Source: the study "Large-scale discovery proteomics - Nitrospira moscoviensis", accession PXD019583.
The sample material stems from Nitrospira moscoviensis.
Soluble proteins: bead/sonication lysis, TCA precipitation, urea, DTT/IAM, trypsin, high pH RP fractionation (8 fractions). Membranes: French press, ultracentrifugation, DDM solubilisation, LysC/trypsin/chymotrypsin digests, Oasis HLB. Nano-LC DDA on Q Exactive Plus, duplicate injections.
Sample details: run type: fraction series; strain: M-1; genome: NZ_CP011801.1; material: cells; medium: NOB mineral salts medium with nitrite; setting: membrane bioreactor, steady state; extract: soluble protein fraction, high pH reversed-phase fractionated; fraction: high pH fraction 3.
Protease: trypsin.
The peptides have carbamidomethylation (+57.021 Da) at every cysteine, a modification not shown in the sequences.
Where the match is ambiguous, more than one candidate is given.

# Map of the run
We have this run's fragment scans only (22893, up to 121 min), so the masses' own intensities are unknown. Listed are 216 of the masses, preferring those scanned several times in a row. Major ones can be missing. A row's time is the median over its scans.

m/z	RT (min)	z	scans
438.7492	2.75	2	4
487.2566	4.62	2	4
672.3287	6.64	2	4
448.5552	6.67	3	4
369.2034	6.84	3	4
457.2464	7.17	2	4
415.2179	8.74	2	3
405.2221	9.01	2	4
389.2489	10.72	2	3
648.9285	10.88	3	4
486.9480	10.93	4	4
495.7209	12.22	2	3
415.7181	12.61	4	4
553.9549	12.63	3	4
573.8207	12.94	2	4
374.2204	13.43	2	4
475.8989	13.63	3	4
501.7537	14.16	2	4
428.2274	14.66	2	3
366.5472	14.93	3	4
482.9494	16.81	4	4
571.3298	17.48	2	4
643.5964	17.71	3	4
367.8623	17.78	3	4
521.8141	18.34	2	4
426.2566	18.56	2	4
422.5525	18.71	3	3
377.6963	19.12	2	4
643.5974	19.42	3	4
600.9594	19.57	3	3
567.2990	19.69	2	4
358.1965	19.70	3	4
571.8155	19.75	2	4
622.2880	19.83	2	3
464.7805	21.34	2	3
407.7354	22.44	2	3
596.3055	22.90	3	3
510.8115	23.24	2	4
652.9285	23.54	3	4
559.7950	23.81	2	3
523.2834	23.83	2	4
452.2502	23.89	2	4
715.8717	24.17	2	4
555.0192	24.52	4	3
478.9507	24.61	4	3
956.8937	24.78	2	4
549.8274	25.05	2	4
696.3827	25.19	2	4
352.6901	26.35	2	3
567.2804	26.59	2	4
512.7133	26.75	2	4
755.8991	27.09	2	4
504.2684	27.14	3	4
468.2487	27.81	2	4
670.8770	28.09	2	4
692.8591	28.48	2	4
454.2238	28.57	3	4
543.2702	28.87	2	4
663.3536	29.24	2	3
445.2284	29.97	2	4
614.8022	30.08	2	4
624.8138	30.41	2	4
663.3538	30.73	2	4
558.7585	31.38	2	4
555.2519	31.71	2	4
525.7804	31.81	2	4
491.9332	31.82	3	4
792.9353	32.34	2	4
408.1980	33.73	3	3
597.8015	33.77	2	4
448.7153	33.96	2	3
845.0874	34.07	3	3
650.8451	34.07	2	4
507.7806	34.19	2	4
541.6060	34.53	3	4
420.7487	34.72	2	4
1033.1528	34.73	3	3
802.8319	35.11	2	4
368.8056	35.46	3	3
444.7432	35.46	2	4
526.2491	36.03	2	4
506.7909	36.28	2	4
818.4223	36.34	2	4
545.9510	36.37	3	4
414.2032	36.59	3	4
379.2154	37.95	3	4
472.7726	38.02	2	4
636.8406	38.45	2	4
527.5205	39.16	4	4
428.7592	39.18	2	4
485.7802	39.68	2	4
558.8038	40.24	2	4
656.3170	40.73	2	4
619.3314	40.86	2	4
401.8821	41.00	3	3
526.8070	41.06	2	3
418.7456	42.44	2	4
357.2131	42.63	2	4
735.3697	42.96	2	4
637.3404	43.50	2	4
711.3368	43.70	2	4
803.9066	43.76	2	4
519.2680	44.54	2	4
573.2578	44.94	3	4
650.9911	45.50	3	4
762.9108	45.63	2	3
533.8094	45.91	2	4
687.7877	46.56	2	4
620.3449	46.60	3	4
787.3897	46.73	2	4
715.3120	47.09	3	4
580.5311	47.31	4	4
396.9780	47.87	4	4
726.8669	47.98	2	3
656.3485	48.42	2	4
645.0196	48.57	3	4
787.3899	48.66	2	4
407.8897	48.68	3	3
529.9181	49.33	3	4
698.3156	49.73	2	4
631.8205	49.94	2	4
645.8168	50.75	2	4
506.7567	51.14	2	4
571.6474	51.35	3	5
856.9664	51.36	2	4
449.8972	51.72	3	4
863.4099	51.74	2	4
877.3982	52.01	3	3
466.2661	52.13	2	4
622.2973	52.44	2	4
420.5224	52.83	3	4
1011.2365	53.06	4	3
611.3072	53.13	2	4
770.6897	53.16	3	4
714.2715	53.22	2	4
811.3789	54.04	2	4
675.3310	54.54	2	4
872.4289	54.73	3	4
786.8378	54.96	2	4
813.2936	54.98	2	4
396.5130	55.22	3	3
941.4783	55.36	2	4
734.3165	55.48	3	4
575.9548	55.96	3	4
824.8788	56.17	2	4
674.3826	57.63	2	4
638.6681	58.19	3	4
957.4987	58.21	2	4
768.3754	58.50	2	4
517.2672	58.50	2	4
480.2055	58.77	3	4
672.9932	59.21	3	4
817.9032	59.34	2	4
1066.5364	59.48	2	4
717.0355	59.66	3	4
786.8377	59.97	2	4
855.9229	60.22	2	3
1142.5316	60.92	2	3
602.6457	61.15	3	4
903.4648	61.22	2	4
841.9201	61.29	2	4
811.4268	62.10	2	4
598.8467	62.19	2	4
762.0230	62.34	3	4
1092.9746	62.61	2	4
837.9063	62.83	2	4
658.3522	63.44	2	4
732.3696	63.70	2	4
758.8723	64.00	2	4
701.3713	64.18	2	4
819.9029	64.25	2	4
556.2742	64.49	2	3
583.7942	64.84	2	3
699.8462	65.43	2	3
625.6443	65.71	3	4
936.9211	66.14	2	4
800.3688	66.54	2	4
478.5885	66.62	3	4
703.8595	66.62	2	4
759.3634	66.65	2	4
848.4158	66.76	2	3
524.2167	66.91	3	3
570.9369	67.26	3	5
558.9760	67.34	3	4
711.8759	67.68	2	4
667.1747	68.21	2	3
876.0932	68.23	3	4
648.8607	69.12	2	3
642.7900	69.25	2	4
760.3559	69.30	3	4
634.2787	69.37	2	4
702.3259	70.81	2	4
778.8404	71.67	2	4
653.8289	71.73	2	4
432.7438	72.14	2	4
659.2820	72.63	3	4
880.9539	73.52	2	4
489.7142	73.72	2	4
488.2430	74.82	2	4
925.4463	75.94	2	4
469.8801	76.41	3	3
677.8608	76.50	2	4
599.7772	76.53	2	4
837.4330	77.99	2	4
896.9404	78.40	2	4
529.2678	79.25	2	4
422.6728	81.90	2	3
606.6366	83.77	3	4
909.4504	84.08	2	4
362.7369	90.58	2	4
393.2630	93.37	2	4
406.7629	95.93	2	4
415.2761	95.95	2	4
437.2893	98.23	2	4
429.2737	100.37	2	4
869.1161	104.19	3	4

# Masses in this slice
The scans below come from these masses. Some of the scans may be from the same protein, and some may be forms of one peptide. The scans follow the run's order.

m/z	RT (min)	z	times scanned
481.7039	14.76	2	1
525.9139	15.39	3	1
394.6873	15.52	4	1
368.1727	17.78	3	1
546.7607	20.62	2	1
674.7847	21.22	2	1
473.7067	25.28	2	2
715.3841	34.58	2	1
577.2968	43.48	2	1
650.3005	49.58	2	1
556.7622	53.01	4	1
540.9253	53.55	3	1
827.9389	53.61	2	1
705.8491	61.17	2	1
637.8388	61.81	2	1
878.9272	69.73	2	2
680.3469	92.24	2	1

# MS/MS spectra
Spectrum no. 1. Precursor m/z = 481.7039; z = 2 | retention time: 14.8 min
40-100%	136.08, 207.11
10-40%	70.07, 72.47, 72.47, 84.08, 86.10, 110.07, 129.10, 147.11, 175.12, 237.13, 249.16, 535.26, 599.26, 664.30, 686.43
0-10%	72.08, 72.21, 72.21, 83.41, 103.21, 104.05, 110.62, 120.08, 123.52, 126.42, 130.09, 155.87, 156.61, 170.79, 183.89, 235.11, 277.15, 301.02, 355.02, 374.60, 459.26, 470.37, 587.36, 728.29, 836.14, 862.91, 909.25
Candidates:
1. AYENM[Oxidation]YR, 95%
From: Putative Peptidyl-prolyl cis-trans isomerase D (NITMOv2_0866, A0A0K2G8J9)
Assigned peaks:
* 104.05 = imm. M
* 136.08 = imm. Y
* 175.12 = y1
* 207.11 = a2
* 235.11 = b2
* 535.26 = y4-CH4SO
* 599.26 = y4
* 728.29 = y5

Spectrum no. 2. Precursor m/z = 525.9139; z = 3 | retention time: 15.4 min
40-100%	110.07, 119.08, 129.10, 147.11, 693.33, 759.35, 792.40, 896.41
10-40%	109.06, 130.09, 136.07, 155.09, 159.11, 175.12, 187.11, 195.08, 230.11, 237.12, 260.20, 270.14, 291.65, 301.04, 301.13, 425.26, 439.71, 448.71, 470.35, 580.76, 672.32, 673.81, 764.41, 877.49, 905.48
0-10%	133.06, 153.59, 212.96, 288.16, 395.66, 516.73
Candidates:
1. TQSVTYHSSCHLR, 99%
From: D-lactate dehydrogenase (cytochrome) (NITMOv2_1866, A0A0K2GBE0)
Assigned peaks:
* 110.07 = imm. H
* 136.07 = imm. Y
* 159.11 = internal SV-CO
* 175.12 = y1
* 187.11 = internal SV
* 230.11 = b2
* 270.14 = internal SVT-H2O
* 288.16 = internal SVT
* 301.13 = internal YH
* 425.26 = y3
* 439.71 = y7-H2O²⁺
* 448.71 = y7²⁺
* 580.76 = y9²⁺
* 672.32 = y5
* 673.81 = y11²⁺
* 759.35 = y6
* 896.41 = y7

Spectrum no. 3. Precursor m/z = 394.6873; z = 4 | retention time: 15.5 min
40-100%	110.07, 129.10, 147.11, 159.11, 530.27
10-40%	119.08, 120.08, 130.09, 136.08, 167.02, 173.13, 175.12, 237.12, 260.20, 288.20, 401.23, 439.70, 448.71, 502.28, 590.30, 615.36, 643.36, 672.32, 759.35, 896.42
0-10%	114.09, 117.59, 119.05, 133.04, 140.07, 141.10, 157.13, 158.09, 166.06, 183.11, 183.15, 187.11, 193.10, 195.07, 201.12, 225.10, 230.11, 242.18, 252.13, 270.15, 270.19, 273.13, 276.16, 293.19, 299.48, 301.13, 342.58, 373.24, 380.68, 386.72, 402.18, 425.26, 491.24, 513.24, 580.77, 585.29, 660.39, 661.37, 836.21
The same neutral mass as scan 2, in a different charge state and at about the same time. The peaks in common include that scan's b2, y1, y3, y5, y6, y7, y7²⁺ and y9²⁺.
Candidates:
1. TQSVTYHSSCHLR, 99%
From: D-lactate dehydrogenase (cytochrome) (NITMOv2_1866, A0A0K2GBE0)
Assigned peaks:
* 110.07 = imm. H
* 133.04 = imm. C(cam)
* 136.08 = imm. Y
* 158.09 = y1-NH3
* 175.12 = y1
* 230.11 = b2
* 270.19 = y2-H2O
* 288.20 = y2
* 299.48 = y7³⁺
* 402.18 = internal TYH
* 425.26 = y3
* 439.70 = y7-H2O²⁺
* 448.71 = y7²⁺
* 580.77 = y9²⁺
* 585.29 = y4
* 672.32 = y5
* 759.35 = y6
* 896.42 = y7

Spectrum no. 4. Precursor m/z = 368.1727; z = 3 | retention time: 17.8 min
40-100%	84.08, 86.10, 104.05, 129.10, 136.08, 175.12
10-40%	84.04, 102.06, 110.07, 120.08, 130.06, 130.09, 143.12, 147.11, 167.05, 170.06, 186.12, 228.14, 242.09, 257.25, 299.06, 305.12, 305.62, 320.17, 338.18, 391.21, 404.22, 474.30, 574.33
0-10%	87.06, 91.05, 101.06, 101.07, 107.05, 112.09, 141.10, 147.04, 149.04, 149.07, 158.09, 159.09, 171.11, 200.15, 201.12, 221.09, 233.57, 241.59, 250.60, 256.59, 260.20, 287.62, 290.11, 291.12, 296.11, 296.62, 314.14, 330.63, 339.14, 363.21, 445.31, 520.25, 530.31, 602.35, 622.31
Candidates:
1. RAYENMYR, 99%
From: Putative Peptidyl-prolyl cis-trans isomerase D (NITMOv2_0866, A0A0K2G8J9)
Assigned peaks:
* 84.04 = imm. E-H2O
* 87.06 = imm. N
* 102.06 = imm. E
* 104.05 = imm. M
* 112.09 = imm. R-NH3
* 136.08 = imm. Y
* 158.09 = y1-NH3
* 175.12 = y1
* 200.15 = a2
* 228.14 = b2
* 320.17 = y2-H2O
* 338.18 = y2
* 363.21 = a3
* 391.21 = b3
* 520.25 = b4

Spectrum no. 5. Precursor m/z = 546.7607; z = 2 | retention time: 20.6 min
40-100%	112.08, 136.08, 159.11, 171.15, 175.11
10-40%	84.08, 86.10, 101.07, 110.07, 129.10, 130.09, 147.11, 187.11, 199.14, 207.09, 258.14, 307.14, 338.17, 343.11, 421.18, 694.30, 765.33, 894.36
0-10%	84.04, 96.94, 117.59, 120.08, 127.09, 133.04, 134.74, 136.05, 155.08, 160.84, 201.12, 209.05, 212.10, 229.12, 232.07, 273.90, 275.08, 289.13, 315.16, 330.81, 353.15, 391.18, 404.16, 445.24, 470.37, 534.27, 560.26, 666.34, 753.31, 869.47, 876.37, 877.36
Candidates:
1. VVEACLNCK, 99%
From: D-lactate dehydrogenase (cytochrome) (NITMOv2_1866, A0A0K2GBE0)
Assigned peaks:
* 84.04 = imm. E-H2O
* 84.08 = imm. K-NH3
* 86.10 = imm. L/I
* 129.10 = y1-H2O
* 130.09 = y1-NH3
* 133.04 = imm. C(cam)
* 147.11 = y1
* 171.15 = a2
* 199.14 = b2
* 289.13 = y2-H2O
* 307.14 = y2
* 404.16 = y3-NH3
* 421.18 = y3
* 534.27 = y4
* 694.30 = y5
* 765.33 = y6
* 876.37 = y7-H2O
* 894.36 = y7

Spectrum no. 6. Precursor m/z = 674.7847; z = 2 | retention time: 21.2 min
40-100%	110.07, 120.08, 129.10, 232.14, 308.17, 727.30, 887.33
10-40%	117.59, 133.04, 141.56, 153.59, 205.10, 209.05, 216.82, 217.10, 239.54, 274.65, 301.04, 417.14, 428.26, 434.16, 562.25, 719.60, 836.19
Candidates:
1. FGGSICGEHGDGR, 90%
From: D-lactate dehydrogenase (cytochrome) (NITMOv2_1866, A0A0K2GBE0)
Assigned peaks:
* 110.07 = imm. H
* 120.08 = imm. F
* 133.04 = imm. C(cam)
* 205.10 = b2
* 232.14 = y2
* 727.30 = y7
* 887.33 = y8

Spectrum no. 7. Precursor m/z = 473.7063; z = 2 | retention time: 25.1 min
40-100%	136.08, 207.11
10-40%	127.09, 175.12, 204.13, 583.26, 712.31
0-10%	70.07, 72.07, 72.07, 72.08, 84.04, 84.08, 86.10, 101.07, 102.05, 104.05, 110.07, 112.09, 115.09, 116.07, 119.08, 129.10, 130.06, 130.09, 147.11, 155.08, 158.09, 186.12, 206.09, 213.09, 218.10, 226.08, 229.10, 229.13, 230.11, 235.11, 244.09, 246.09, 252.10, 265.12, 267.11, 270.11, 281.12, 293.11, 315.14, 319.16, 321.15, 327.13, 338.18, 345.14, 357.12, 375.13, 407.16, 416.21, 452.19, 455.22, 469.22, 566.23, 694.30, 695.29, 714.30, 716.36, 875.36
Compared with scan 1, the neutral mass is about 16.00 Da lighter. Shared peaks include that scan's b2 and y1. Moved by the same mass: that scan's y4 to 583.26, y5 to 712.31.
Candidates:
1. AYENMYR, 99%
From: Putative Peptidyl-prolyl cis-trans isomerase D (NITMOv2_0866, A0A0K2G8J9)
Assigned peaks:
* 84.04 = imm. E-H2O
* 102.05 = imm. E
* 104.05 = imm. M
* 112.09 = imm. R-NH3
* 136.08 = imm. Y
* 158.09 = y1-NH3
* 175.12 = y1
* 207.11 = a2
* 218.10 = internal NM-CO
* 226.08 = internal EN-H2O
* 235.11 = b2
* 244.09 = internal EN
* 246.09 = internal NM
* 265.12 = internal YE-CO
* 293.11 = internal YE
* 321.15 = y2-NH3
* 338.18 = y2
* 357.12 = internal ENM-H2O
* 375.13 = internal ENM
* 407.16 = internal YEN
* 452.19 = y3-NH3
* 469.22 = y3
* 566.23 = y4-NH3
* 583.26 = y4
* 694.30 = y5-H2O
* 695.29 = y5-NH3
* 712.31 = y5
* 875.36 = y6

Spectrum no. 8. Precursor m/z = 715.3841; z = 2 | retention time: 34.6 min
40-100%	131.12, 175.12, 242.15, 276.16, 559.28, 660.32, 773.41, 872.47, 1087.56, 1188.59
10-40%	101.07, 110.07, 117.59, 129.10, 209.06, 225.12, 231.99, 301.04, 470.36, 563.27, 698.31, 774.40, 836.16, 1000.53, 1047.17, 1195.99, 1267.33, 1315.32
Candidates:
1. LQTSQVITPGETR, 99%
From: Uncharacterized protein (NITMOv2_0585, A0A0K2G7S2)
Assigned peaks:
* 101.07 = imm. Q
* 175.12 = y1
* 225.12 = b2-NH3
* 242.15 = b2
* 276.16 = y2
* 559.28 = y5
* 660.32 = y6
* 773.41 = y7
* 872.47 = y8
* 1000.53 = y9
* 1087.56 = y10

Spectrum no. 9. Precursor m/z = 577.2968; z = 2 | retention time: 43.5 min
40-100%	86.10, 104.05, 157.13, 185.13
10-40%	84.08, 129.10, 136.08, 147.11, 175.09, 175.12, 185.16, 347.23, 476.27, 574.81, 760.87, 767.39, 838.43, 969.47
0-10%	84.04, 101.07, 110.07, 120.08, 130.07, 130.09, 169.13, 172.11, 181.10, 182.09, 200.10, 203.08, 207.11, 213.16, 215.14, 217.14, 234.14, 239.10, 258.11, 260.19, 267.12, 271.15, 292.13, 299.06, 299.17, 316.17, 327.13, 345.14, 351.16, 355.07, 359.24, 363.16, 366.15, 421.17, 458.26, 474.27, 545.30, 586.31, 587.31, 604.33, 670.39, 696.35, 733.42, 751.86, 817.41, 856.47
Candidates:
1. ALMAYQESLK, 99%
From: Putative Peptidyl-prolyl cis-trans isomerase D (NITMOv2_0866, A0A0K2G8J9)
Assigned peaks:
* 84.04 = imm. E-H2O
* 84.08 = imm. K-NH3
* 86.10 = imm. L/I
* 101.07 = imm. Q
* 104.05 = imm. M
* 129.10 = y1-H2O
* 130.09 = y1-NH3
* 136.08 = imm. Y
* 147.11 = y1
* 157.13 = a2
* 175.09 = internal MA-CO
* 185.13 = b2
* 203.08 = internal MA
* 258.11 = internal QE
* 260.19 = y2
* 292.13 = internal YQ
* 316.17 = b3
* 327.13 = internal QES-H2O
* 345.14 = internal QES
* 347.23 = y3
* 363.16 = internal AYQ
* 366.15 = internal MAY
* 421.17 = internal YQE
* 458.26 = y4-H2O
* 476.27 = y4
* 586.31 = y5-H2O
* 587.31 = y5-NH3
* 604.33 = y5
* 767.39 = y6
* 838.43 = y7
* 969.47 = y8

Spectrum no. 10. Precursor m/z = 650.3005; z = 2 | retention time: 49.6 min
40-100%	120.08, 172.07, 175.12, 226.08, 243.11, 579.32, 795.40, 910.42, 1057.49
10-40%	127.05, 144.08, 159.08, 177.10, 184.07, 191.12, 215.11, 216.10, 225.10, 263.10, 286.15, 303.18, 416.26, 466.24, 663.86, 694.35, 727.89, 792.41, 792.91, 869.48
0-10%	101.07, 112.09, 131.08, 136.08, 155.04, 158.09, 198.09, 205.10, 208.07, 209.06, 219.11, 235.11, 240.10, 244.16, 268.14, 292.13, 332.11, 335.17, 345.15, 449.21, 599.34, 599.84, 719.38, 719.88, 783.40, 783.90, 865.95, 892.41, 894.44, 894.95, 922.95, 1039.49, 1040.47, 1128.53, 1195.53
Candidates:
1. NGAFDTDLYQR, 99%
From: Putative Peptidyl-prolyl cis-trans isomerase D (NITMOv2_0866, A0A0K2G8J9)
Assigned peaks:
* 101.07 = imm. Q
* 112.09 = imm. R-NH3
* 120.08 = imm. F
* 136.08 = imm. Y
* 144.08 = a2
* 155.04 = b2-NH3
* 158.09 = y1-NH3
* 172.07 = b2
* 175.12 = y1
* 191.12 = internal AF-CO
* 215.11 = a3
* 219.11 = internal AF
* 225.10 = b3-H2O
* 226.08 = b3-NH3
* 235.11 = internal FD-CO
* 243.11 = b3
* 263.10 = internal FD
* 286.15 = y2-NH3
* 292.13 = internal YQ
* 303.18 = y2
* 332.11 = internal DTD
* 449.21 = y3-NH3
* 466.24 = y3
* 579.32 = y4
* 694.35 = y5
* 795.40 = y6
* 892.41 = y7-H2O
* 910.42 = y7
* 1039.49 = y8-H2O
* 1057.49 = y8
* 1128.53 = y9

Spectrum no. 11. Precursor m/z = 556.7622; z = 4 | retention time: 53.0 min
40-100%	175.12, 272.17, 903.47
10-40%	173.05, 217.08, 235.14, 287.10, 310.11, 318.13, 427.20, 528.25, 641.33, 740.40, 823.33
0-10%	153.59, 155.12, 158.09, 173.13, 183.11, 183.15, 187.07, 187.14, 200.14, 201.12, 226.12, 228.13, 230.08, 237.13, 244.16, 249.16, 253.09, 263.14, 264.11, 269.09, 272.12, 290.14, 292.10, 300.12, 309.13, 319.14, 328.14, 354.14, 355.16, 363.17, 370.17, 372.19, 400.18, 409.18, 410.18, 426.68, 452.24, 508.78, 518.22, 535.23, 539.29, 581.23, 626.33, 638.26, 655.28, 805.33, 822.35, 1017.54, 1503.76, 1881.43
Candidates: not identified
A peptide near this m/z would explain some peaks: GNHVGDGQGVGNDIYVITHDR, charge 4, m/z 556.52; its peaks: y1 175.12, b3 309.13, y3 427.20, y4 528.25, y5 641.33, y6 740.40, b9 822.35, y7 903.47

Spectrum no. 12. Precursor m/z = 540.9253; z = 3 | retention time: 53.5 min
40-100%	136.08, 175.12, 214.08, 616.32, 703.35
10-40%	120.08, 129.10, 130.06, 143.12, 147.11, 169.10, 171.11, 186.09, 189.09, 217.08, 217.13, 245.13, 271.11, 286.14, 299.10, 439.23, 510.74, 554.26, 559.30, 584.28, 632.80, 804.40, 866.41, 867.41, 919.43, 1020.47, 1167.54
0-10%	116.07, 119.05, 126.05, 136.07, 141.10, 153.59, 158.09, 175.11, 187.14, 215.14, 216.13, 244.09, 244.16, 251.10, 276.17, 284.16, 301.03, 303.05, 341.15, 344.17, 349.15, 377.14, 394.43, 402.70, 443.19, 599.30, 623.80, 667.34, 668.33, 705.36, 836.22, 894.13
Candidates:
1. IGDAPFTDHIDYTR, 99%
From: D-lactate dehydrogenase (cytochrome) (NITMOv2_1866, A0A0K2GBE0)
Assigned peaks:
* 120.08 = imm. F
* 136.08 = imm. Y
* 141.10 = internal AP-CO
* 143.12 = a2
* 158.09 = y1-NH3
* 169.10 = internal AP
* 171.11 = b2
* 175.12 = y1
* 189.09 = internal TD-CO
* 217.08 = internal TD
* 217.13 = internal PF-CO
* 244.09 = internal GDA
* 245.13 = internal PF
* 276.17 = y2
* 286.14 = b3
* 341.15 = internal GDAP
* 402.70 = y6²⁺
* 439.23 = y3
* 510.74 = y8²⁺
* 554.26 = y4
* 584.28 = y9²⁺
* 623.80 = y10-H2O²⁺
* 632.80 = y10²⁺
* 667.34 = y5
* 668.33 = y11²⁺
* 804.40 = y6
* 919.43 = y7
* 1020.47 = y8
* 1167.54 = y9

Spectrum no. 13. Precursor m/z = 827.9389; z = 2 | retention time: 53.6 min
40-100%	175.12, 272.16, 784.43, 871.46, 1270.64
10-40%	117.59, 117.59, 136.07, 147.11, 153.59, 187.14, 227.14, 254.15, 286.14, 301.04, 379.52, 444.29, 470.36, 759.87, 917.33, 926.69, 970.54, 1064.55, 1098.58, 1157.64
Candidates:
1. VATLGDQVSPQDVVAR, 99%
From: Pseudouridine synthase (NITMOv2_4296, A0A0K2GI77)
Assigned peaks:
* 175.12 = y1
* 254.15 = b3-H2O
* 272.16 = b3
* 286.14 = internal LGD
* 444.29 = y4
* 784.43 = b8
* 871.46 = b9
* 970.54 = y9
* 1098.58 = y10
* 1270.64 = y12

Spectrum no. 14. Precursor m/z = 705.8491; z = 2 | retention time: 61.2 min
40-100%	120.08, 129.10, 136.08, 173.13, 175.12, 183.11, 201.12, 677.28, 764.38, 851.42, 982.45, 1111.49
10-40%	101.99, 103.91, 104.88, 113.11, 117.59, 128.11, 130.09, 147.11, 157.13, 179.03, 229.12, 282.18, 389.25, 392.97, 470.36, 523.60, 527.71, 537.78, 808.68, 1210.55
Candidates:
1. VTVEMSPYDLTR, 99%
From: Translation initiation factor IF-1 (infA, A0A0K2GAM5)
Assigned peaks:
* 136.08 = imm. Y
* 173.13 = a2
* 175.12 = y1
* 183.11 = b2-H2O
* 201.12 = b2
* 229.12 = internal VE
* 282.18 = b3-H2O
* 389.25 = y3
* 764.38 = y6
* 851.42 = y7
* 982.45 = y8
* 1111.49 = y9
* 1210.55 = y10

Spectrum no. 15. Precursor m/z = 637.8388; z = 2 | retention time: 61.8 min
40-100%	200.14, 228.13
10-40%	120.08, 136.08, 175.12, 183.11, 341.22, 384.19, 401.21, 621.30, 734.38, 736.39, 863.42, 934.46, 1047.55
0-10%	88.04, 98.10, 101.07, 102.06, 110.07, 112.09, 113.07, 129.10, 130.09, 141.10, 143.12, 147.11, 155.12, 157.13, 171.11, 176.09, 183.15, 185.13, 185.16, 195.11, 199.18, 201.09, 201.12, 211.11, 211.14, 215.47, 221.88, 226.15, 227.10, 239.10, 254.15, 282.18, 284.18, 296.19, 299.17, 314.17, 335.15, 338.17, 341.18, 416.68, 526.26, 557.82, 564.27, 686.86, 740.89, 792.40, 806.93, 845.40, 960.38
Candidates:
1. NIIAEIGYPER, 99%
From: Pseudouridine synthase (NITMOv2_4296, A0A0K2GI77)
Assigned peaks:
* 102.06 = imm. E
* 112.09 = imm. R-NH3
* 136.08 = imm. Y
* 143.12 = internal IG-CO
* 157.13 = internal IA-CO
* 171.11 = internal IG
* 175.12 = y1
* 185.13 = internal IA
* 200.14 = a2
* 201.09 = internal AE
* 211.11 = b2-NH3
* 227.10 = internal PE
* 228.13 = b2
* 314.17 = internal IAE
* 341.22 = b3
* 384.19 = y3-NH3
* 401.21 = y3
* 564.27 = y4
* 621.30 = y5
* 734.38 = y6
* 863.42 = y7
* 934.46 = y8
* 1047.55 = y9

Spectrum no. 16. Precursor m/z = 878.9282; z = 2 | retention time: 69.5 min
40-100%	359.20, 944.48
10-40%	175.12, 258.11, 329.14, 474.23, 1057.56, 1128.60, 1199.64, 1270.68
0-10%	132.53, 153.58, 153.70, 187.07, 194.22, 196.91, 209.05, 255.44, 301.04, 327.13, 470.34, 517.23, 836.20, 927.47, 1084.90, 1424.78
Candidates:
1. DGQDAAAALPPYIDPSR, 99%
From: DNA binding HTH domain-containing protein (NITMOv2_0331, A0A0K2G7C4)
Assigned peaks:
* 175.12 = y1
* 187.07 = internal DA
* 258.11 = internal DAA
* 329.14 = internal DAAA
* 359.20 = y3
* 474.23 = y4
* 944.48 = y8
* 1057.56 = y9
* 1128.60 = y10
* 1199.64 = y11
* 1270.68 = y12

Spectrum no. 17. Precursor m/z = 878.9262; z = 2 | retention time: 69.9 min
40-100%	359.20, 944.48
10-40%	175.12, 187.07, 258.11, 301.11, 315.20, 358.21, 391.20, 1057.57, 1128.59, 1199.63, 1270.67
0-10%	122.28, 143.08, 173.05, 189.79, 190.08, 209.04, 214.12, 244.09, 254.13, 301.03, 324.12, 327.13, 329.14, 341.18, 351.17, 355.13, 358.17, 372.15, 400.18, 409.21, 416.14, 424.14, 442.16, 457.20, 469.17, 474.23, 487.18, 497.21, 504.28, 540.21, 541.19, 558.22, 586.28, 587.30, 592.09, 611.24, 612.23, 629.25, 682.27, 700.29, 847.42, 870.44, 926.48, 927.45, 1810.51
Same precursor as scan 16 and at about the same time. The peaks in common include that scan's y1, y3, y4, y8, y9, y10, y11 and y12.
Candidates:
1. DGQDAAAALPPYIDPSR, 99%
From: DNA binding HTH domain-containing protein (NITMOv2_0331, A0A0K2G7C4)
Assigned peaks:
* 143.08 = internal AA
* 173.05 = b2
* 175.12 = y1
* 187.07 = internal DA
* 214.12 = internal AAA
* 244.09 = internal QD
* 258.11 = internal DAA
* 301.11 = b3
* 329.14 = internal DAAA
* 341.18 = y3-H2O
* 359.20 = y3
* 372.15 = internal GQDA
* 416.14 = b4
* 457.20 = y4-NH3
* 469.17 = b5-H2O
* 474.23 = y4
* 487.18 = b5
* 540.21 = b6-H2O
* 541.19 = b6-NH3
* 558.22 = b6
* 586.28 = internal PPYID
* 611.24 = b7-H2O
* 612.23 = b7-NH3
* 629.25 = b7
* 682.27 = b8-H2O
* 700.29 = b8
* 847.42 = y7
* 926.48 = y8-H2O
* 927.45 = y8-NH3
* 944.48 = y8
* 1057.57 = y9
* 1128.59 = y10
* 1199.63 = y11
* 1270.67 = y12

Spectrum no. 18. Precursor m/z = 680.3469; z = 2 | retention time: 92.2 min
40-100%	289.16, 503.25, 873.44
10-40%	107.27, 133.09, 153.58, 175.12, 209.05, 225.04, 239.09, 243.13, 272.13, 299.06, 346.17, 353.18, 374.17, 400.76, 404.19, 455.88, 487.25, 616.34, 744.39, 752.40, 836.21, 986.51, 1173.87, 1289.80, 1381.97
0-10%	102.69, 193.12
Candidates:
1. [Gln->pyro-Glu]-QYVIEQLVDNR, 99%
From: Putative Peptidyl-prolyl cis-trans isomerase D (NITMOv2_0866, A0A0K2G8J9)
Assigned peaks:
* 175.12 = y1
* 243.13 = internal IE
* 272.13 = y2-NH3
* 289.16 = y2
* 346.17 = a3
* 374.17 = b3
* 404.19 = y3
* 487.25 = b4
* 503.25 = y4
* 616.34 = y5
* 873.44 = y7

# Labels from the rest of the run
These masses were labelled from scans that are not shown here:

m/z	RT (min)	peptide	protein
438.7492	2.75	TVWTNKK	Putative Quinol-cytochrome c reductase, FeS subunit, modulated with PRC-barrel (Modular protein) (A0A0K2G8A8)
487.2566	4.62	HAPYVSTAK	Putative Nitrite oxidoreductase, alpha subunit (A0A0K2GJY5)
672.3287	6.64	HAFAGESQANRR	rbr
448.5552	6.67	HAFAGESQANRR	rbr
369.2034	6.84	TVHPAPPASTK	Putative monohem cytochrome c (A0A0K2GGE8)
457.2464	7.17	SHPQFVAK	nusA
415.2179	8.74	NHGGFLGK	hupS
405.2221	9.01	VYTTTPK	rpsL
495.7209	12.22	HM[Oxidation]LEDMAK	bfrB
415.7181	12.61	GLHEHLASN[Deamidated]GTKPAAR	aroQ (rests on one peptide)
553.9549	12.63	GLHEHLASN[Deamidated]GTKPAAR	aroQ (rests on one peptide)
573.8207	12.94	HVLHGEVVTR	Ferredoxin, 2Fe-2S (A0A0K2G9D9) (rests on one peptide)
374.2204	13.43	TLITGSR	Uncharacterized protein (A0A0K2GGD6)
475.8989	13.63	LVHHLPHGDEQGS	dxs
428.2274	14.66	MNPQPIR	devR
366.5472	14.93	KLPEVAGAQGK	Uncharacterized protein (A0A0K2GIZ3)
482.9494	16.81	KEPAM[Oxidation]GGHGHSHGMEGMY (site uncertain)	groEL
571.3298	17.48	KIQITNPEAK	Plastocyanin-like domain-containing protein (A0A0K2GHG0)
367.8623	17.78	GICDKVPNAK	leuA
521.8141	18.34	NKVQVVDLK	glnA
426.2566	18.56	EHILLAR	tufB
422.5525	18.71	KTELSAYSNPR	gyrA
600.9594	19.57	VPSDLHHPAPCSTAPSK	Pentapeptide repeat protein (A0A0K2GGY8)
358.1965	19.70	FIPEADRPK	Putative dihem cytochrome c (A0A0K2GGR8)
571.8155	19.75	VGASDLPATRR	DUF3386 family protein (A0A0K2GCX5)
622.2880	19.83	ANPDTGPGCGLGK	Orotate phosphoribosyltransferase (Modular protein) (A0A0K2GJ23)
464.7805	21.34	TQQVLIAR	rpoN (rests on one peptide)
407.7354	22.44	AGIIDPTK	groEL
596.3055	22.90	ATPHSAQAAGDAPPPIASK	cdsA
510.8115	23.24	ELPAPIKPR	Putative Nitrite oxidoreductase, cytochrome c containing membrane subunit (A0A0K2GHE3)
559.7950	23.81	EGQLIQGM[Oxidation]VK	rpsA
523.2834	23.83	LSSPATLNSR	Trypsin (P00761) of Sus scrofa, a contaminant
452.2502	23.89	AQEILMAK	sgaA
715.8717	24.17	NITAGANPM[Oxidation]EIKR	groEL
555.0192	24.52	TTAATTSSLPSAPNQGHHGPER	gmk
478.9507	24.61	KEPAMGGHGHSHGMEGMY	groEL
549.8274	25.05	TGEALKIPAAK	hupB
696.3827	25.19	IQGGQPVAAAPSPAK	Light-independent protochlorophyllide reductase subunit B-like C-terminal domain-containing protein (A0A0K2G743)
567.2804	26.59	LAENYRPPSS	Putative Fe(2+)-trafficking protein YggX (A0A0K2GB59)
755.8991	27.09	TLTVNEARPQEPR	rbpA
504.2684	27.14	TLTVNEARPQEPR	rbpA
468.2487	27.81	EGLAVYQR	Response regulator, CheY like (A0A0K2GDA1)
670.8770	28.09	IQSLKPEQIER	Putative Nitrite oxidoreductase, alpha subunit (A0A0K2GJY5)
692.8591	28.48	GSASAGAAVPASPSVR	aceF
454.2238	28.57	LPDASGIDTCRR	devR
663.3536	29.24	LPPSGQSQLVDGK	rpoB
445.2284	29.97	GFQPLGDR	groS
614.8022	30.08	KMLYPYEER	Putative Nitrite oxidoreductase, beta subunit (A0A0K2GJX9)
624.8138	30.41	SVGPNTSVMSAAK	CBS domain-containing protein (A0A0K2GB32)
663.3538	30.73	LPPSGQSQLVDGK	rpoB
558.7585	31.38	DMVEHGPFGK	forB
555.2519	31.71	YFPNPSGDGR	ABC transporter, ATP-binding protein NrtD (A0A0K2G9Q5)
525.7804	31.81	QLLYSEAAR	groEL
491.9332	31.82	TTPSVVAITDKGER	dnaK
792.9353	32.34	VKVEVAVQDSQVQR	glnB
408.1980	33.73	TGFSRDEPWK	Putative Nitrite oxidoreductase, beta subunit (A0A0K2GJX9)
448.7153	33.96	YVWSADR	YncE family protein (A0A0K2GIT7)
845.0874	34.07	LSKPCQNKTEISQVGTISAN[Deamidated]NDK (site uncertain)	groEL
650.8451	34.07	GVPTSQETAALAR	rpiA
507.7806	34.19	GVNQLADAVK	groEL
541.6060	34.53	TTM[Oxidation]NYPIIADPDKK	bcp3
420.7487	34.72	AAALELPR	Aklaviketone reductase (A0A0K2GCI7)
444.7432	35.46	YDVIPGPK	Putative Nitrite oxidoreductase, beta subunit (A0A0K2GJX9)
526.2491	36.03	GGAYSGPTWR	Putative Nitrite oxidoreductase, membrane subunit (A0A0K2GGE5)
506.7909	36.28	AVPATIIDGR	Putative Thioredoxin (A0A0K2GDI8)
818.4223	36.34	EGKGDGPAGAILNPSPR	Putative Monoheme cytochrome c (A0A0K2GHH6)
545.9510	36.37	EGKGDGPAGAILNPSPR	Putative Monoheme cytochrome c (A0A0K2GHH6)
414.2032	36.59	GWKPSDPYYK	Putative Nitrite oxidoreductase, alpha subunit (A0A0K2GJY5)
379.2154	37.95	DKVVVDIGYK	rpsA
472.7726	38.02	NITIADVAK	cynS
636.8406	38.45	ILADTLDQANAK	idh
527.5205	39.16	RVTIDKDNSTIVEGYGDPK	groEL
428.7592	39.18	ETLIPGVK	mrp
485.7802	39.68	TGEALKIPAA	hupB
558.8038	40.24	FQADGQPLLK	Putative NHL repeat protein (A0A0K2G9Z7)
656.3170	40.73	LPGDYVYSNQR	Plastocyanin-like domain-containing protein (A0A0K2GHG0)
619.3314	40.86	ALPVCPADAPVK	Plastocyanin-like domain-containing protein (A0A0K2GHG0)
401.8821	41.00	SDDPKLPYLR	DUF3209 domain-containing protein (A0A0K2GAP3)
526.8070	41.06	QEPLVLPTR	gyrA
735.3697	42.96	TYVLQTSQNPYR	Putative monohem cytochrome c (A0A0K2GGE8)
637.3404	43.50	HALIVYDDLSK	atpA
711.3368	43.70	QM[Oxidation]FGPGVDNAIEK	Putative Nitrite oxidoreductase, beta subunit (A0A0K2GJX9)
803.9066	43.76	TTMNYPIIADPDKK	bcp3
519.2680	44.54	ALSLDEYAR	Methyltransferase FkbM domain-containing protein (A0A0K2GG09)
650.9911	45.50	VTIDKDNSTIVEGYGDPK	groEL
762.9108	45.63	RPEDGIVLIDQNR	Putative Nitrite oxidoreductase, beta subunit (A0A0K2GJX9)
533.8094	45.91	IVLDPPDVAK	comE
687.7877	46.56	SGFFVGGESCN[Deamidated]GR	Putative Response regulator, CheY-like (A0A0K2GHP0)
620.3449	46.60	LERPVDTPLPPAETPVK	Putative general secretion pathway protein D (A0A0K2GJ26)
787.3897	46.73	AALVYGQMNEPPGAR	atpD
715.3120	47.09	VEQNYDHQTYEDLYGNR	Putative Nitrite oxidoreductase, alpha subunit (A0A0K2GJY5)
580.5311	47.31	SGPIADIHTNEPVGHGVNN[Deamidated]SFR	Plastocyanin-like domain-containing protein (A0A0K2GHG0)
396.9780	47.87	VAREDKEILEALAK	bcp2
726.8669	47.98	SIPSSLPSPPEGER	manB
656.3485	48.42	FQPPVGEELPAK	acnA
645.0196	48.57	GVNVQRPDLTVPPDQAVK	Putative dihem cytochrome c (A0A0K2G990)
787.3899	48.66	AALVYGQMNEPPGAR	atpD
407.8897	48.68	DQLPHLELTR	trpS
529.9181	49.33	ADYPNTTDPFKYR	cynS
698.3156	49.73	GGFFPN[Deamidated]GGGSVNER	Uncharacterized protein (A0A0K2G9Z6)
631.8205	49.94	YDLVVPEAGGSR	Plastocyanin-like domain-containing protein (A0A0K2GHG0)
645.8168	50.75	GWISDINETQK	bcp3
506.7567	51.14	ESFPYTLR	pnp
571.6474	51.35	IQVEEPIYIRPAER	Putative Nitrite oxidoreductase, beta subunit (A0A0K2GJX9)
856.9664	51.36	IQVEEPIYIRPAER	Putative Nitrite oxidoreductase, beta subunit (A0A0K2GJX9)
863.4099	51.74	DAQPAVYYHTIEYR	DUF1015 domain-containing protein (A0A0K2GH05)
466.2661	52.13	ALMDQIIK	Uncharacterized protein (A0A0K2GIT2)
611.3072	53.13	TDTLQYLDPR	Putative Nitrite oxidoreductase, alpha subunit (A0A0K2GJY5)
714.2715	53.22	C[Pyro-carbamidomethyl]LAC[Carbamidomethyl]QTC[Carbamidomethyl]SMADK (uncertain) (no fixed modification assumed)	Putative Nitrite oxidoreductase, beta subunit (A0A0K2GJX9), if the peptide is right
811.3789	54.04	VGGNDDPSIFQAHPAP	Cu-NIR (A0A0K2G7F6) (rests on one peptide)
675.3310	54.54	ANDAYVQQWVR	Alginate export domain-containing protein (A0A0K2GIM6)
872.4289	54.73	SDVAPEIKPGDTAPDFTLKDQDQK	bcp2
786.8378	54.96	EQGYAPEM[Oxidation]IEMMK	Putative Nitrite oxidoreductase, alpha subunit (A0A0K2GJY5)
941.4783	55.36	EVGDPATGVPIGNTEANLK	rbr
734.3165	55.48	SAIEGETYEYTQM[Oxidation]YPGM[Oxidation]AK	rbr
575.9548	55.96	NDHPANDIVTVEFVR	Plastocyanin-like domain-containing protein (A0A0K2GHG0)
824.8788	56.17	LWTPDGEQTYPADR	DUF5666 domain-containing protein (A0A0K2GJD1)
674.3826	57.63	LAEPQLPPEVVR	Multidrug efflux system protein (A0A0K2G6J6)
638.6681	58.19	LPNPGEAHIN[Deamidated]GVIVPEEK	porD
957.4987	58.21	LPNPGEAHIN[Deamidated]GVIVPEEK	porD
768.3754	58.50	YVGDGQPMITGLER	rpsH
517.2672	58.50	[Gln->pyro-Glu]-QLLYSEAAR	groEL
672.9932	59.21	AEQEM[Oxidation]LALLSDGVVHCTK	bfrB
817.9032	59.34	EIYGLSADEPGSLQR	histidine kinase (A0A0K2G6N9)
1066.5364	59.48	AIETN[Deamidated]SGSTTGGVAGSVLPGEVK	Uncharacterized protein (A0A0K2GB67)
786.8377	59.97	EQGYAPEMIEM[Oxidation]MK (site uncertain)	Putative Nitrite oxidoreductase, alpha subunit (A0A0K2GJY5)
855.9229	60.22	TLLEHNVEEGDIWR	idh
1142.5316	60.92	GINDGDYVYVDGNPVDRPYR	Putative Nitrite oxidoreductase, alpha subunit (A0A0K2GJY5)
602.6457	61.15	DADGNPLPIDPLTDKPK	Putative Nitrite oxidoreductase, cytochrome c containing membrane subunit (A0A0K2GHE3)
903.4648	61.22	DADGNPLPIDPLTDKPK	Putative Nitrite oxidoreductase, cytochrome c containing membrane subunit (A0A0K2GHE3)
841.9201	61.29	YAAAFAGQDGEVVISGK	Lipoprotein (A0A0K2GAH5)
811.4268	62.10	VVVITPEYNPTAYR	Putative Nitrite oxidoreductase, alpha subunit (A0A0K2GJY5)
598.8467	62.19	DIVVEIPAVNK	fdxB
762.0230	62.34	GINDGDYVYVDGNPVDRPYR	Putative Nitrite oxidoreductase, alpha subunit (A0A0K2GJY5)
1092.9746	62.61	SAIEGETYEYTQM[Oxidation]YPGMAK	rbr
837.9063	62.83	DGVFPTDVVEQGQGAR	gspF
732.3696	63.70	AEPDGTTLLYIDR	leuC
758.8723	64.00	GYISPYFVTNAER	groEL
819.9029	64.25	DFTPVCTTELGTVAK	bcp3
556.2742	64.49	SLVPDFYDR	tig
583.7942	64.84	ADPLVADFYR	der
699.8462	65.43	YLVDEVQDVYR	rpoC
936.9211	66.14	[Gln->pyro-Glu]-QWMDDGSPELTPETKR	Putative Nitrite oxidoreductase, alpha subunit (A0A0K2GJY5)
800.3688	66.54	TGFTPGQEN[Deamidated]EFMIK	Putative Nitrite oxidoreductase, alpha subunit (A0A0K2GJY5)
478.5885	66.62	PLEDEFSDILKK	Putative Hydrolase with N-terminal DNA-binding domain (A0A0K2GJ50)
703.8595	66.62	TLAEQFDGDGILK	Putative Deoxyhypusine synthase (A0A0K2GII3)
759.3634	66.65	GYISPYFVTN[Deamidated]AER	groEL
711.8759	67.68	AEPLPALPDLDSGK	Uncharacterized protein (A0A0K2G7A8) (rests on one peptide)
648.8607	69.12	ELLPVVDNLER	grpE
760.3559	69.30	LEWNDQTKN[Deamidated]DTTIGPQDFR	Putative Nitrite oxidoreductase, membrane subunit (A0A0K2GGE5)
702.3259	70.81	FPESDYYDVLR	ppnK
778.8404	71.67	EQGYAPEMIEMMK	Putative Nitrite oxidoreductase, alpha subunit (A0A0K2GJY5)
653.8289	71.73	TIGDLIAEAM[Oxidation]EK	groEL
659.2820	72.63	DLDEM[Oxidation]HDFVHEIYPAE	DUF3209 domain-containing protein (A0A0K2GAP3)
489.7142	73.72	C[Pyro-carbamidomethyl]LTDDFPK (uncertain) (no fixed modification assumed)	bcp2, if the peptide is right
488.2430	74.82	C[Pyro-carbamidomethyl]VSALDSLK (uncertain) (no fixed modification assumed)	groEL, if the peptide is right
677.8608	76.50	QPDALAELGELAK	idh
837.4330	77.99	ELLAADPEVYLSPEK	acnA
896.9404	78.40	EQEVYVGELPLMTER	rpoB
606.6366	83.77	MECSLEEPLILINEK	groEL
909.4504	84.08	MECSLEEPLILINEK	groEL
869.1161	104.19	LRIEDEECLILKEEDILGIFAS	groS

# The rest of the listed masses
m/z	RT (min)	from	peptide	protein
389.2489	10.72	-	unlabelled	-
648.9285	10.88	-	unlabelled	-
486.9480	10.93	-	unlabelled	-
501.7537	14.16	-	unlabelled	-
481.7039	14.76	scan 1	AYENM[Oxidation]YR	Putative Peptidyl-prolyl cis-trans isomerase D (A0A0K2G8J9)
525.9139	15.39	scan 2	TQSVTYHSSCHLR	D-lactate dehydrogenase (cytochrome) (A0A0K2GBE0)
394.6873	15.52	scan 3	TQSVTYHSSCHLR	D-lactate dehydrogenase (cytochrome) (A0A0K2GBE0)
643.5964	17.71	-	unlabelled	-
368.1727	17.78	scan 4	RAYENMYR	Putative Peptidyl-prolyl cis-trans isomerase D (A0A0K2G8J9)
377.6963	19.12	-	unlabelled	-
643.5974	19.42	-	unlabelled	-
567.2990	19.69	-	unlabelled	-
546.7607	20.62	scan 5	VVEACLNCK	D-lactate dehydrogenase (cytochrome) (A0A0K2GBE0)
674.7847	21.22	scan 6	FGGSICGEHGDGR	D-lactate dehydrogenase (cytochrome) (A0A0K2GBE0)
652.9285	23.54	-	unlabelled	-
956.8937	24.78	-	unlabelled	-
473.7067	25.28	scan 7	AYENMYR	Putative Peptidyl-prolyl cis-trans isomerase D (A0A0K2G8J9)
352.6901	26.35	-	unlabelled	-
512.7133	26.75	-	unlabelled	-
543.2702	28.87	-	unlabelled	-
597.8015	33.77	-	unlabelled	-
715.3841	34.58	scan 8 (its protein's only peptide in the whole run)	LQTSQVITPGETR	Uncharacterized protein (A0A0K2G7S2) (rests on one peptide)
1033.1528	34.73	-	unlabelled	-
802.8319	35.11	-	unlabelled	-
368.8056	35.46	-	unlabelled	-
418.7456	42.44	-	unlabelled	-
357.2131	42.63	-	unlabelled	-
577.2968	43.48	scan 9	ALMAYQESLK	Putative Peptidyl-prolyl cis-trans isomerase D (A0A0K2G8J9)
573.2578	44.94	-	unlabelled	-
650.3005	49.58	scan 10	NGAFDTDLYQR	Putative Peptidyl-prolyl cis-trans isomerase D (A0A0K2G8J9)
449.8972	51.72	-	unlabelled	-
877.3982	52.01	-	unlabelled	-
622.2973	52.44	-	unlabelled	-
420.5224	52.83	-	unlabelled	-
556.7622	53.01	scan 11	unlabelled	-
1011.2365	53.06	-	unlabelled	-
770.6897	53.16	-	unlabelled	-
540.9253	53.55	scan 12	IGDAPFTDHIDYTR	D-lactate dehydrogenase (cytochrome) (A0A0K2GBE0)
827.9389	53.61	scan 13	VATLGDQVSPQDVVAR	Pseudouridine synthase (A0A0K2GI77)
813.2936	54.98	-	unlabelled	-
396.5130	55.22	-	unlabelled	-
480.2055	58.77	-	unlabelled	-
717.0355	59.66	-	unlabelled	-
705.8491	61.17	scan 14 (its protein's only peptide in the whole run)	VTVEMSPYDLTR	infA (rests on one peptide)
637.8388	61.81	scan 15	NIIAEIGYPER	Pseudouridine synthase (A0A0K2GI77)
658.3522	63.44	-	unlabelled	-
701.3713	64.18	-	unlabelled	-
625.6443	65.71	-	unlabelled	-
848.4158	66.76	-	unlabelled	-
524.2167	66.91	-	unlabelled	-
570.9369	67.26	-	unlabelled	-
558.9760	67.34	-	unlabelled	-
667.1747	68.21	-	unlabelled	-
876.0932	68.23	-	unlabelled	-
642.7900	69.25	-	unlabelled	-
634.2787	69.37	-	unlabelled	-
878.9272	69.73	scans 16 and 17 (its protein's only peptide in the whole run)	DGQDAAAALPPYIDPSR	DNA binding HTH domain-containing protein (A0A0K2G7C4) (rests on one peptide)
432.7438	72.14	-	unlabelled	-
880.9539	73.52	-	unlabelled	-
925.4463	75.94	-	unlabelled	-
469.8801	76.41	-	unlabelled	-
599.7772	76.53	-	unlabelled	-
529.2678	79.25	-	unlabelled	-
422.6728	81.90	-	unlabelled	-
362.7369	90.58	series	likely a PEG-type polymer or detergent, one of a series 44.026 Da apart in neutral mass	-
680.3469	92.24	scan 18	[Gln->pyro-Glu]-QYVIEQLVDNR	Putative Peptidyl-prolyl cis-trans isomerase D (A0A0K2G8J9)
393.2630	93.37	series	likely a PEG-type polymer or detergent, one of a series 44.026 Da apart in neutral mass	-
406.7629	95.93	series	likely a PEG-type polymer or detergent, one of a series 44.026 Da apart in neutral mass	-
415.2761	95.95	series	likely a PEG-type polymer or detergent, one of a series 44.026 Da apart in neutral mass	-
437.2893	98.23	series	likely a PEG-type polymer or detergent, one of a series 44.026 Da apart in neutral mass	-
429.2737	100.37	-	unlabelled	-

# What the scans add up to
- Scans 1, 4, 7, 9, 10 and 18: 5 peptides of Putative Peptidyl-prolyl cis-trans isomerase D (NITMOv2_0866, A0A0K2G8J9). These scans cover residues 59-66, 83-93, 124-134 and 211-220 of its 232 residues.
- Scans 2, 3, 5, 6 and 12: 4 peptides of D-lactate dehydrogenase (cytochrome) (NITMOv2_1866, A0A0K2GBE0). These scans cover residues 489-501, 538-551, 599-607 and 846-858 of its 965 residues.
- Scans 13 and 15: 2 peptides of Pseudouridine synthase (NITMOv2_4296, A0A0K2GI77). These scans cover residues 58-73 and 106-116 of its 257 residues.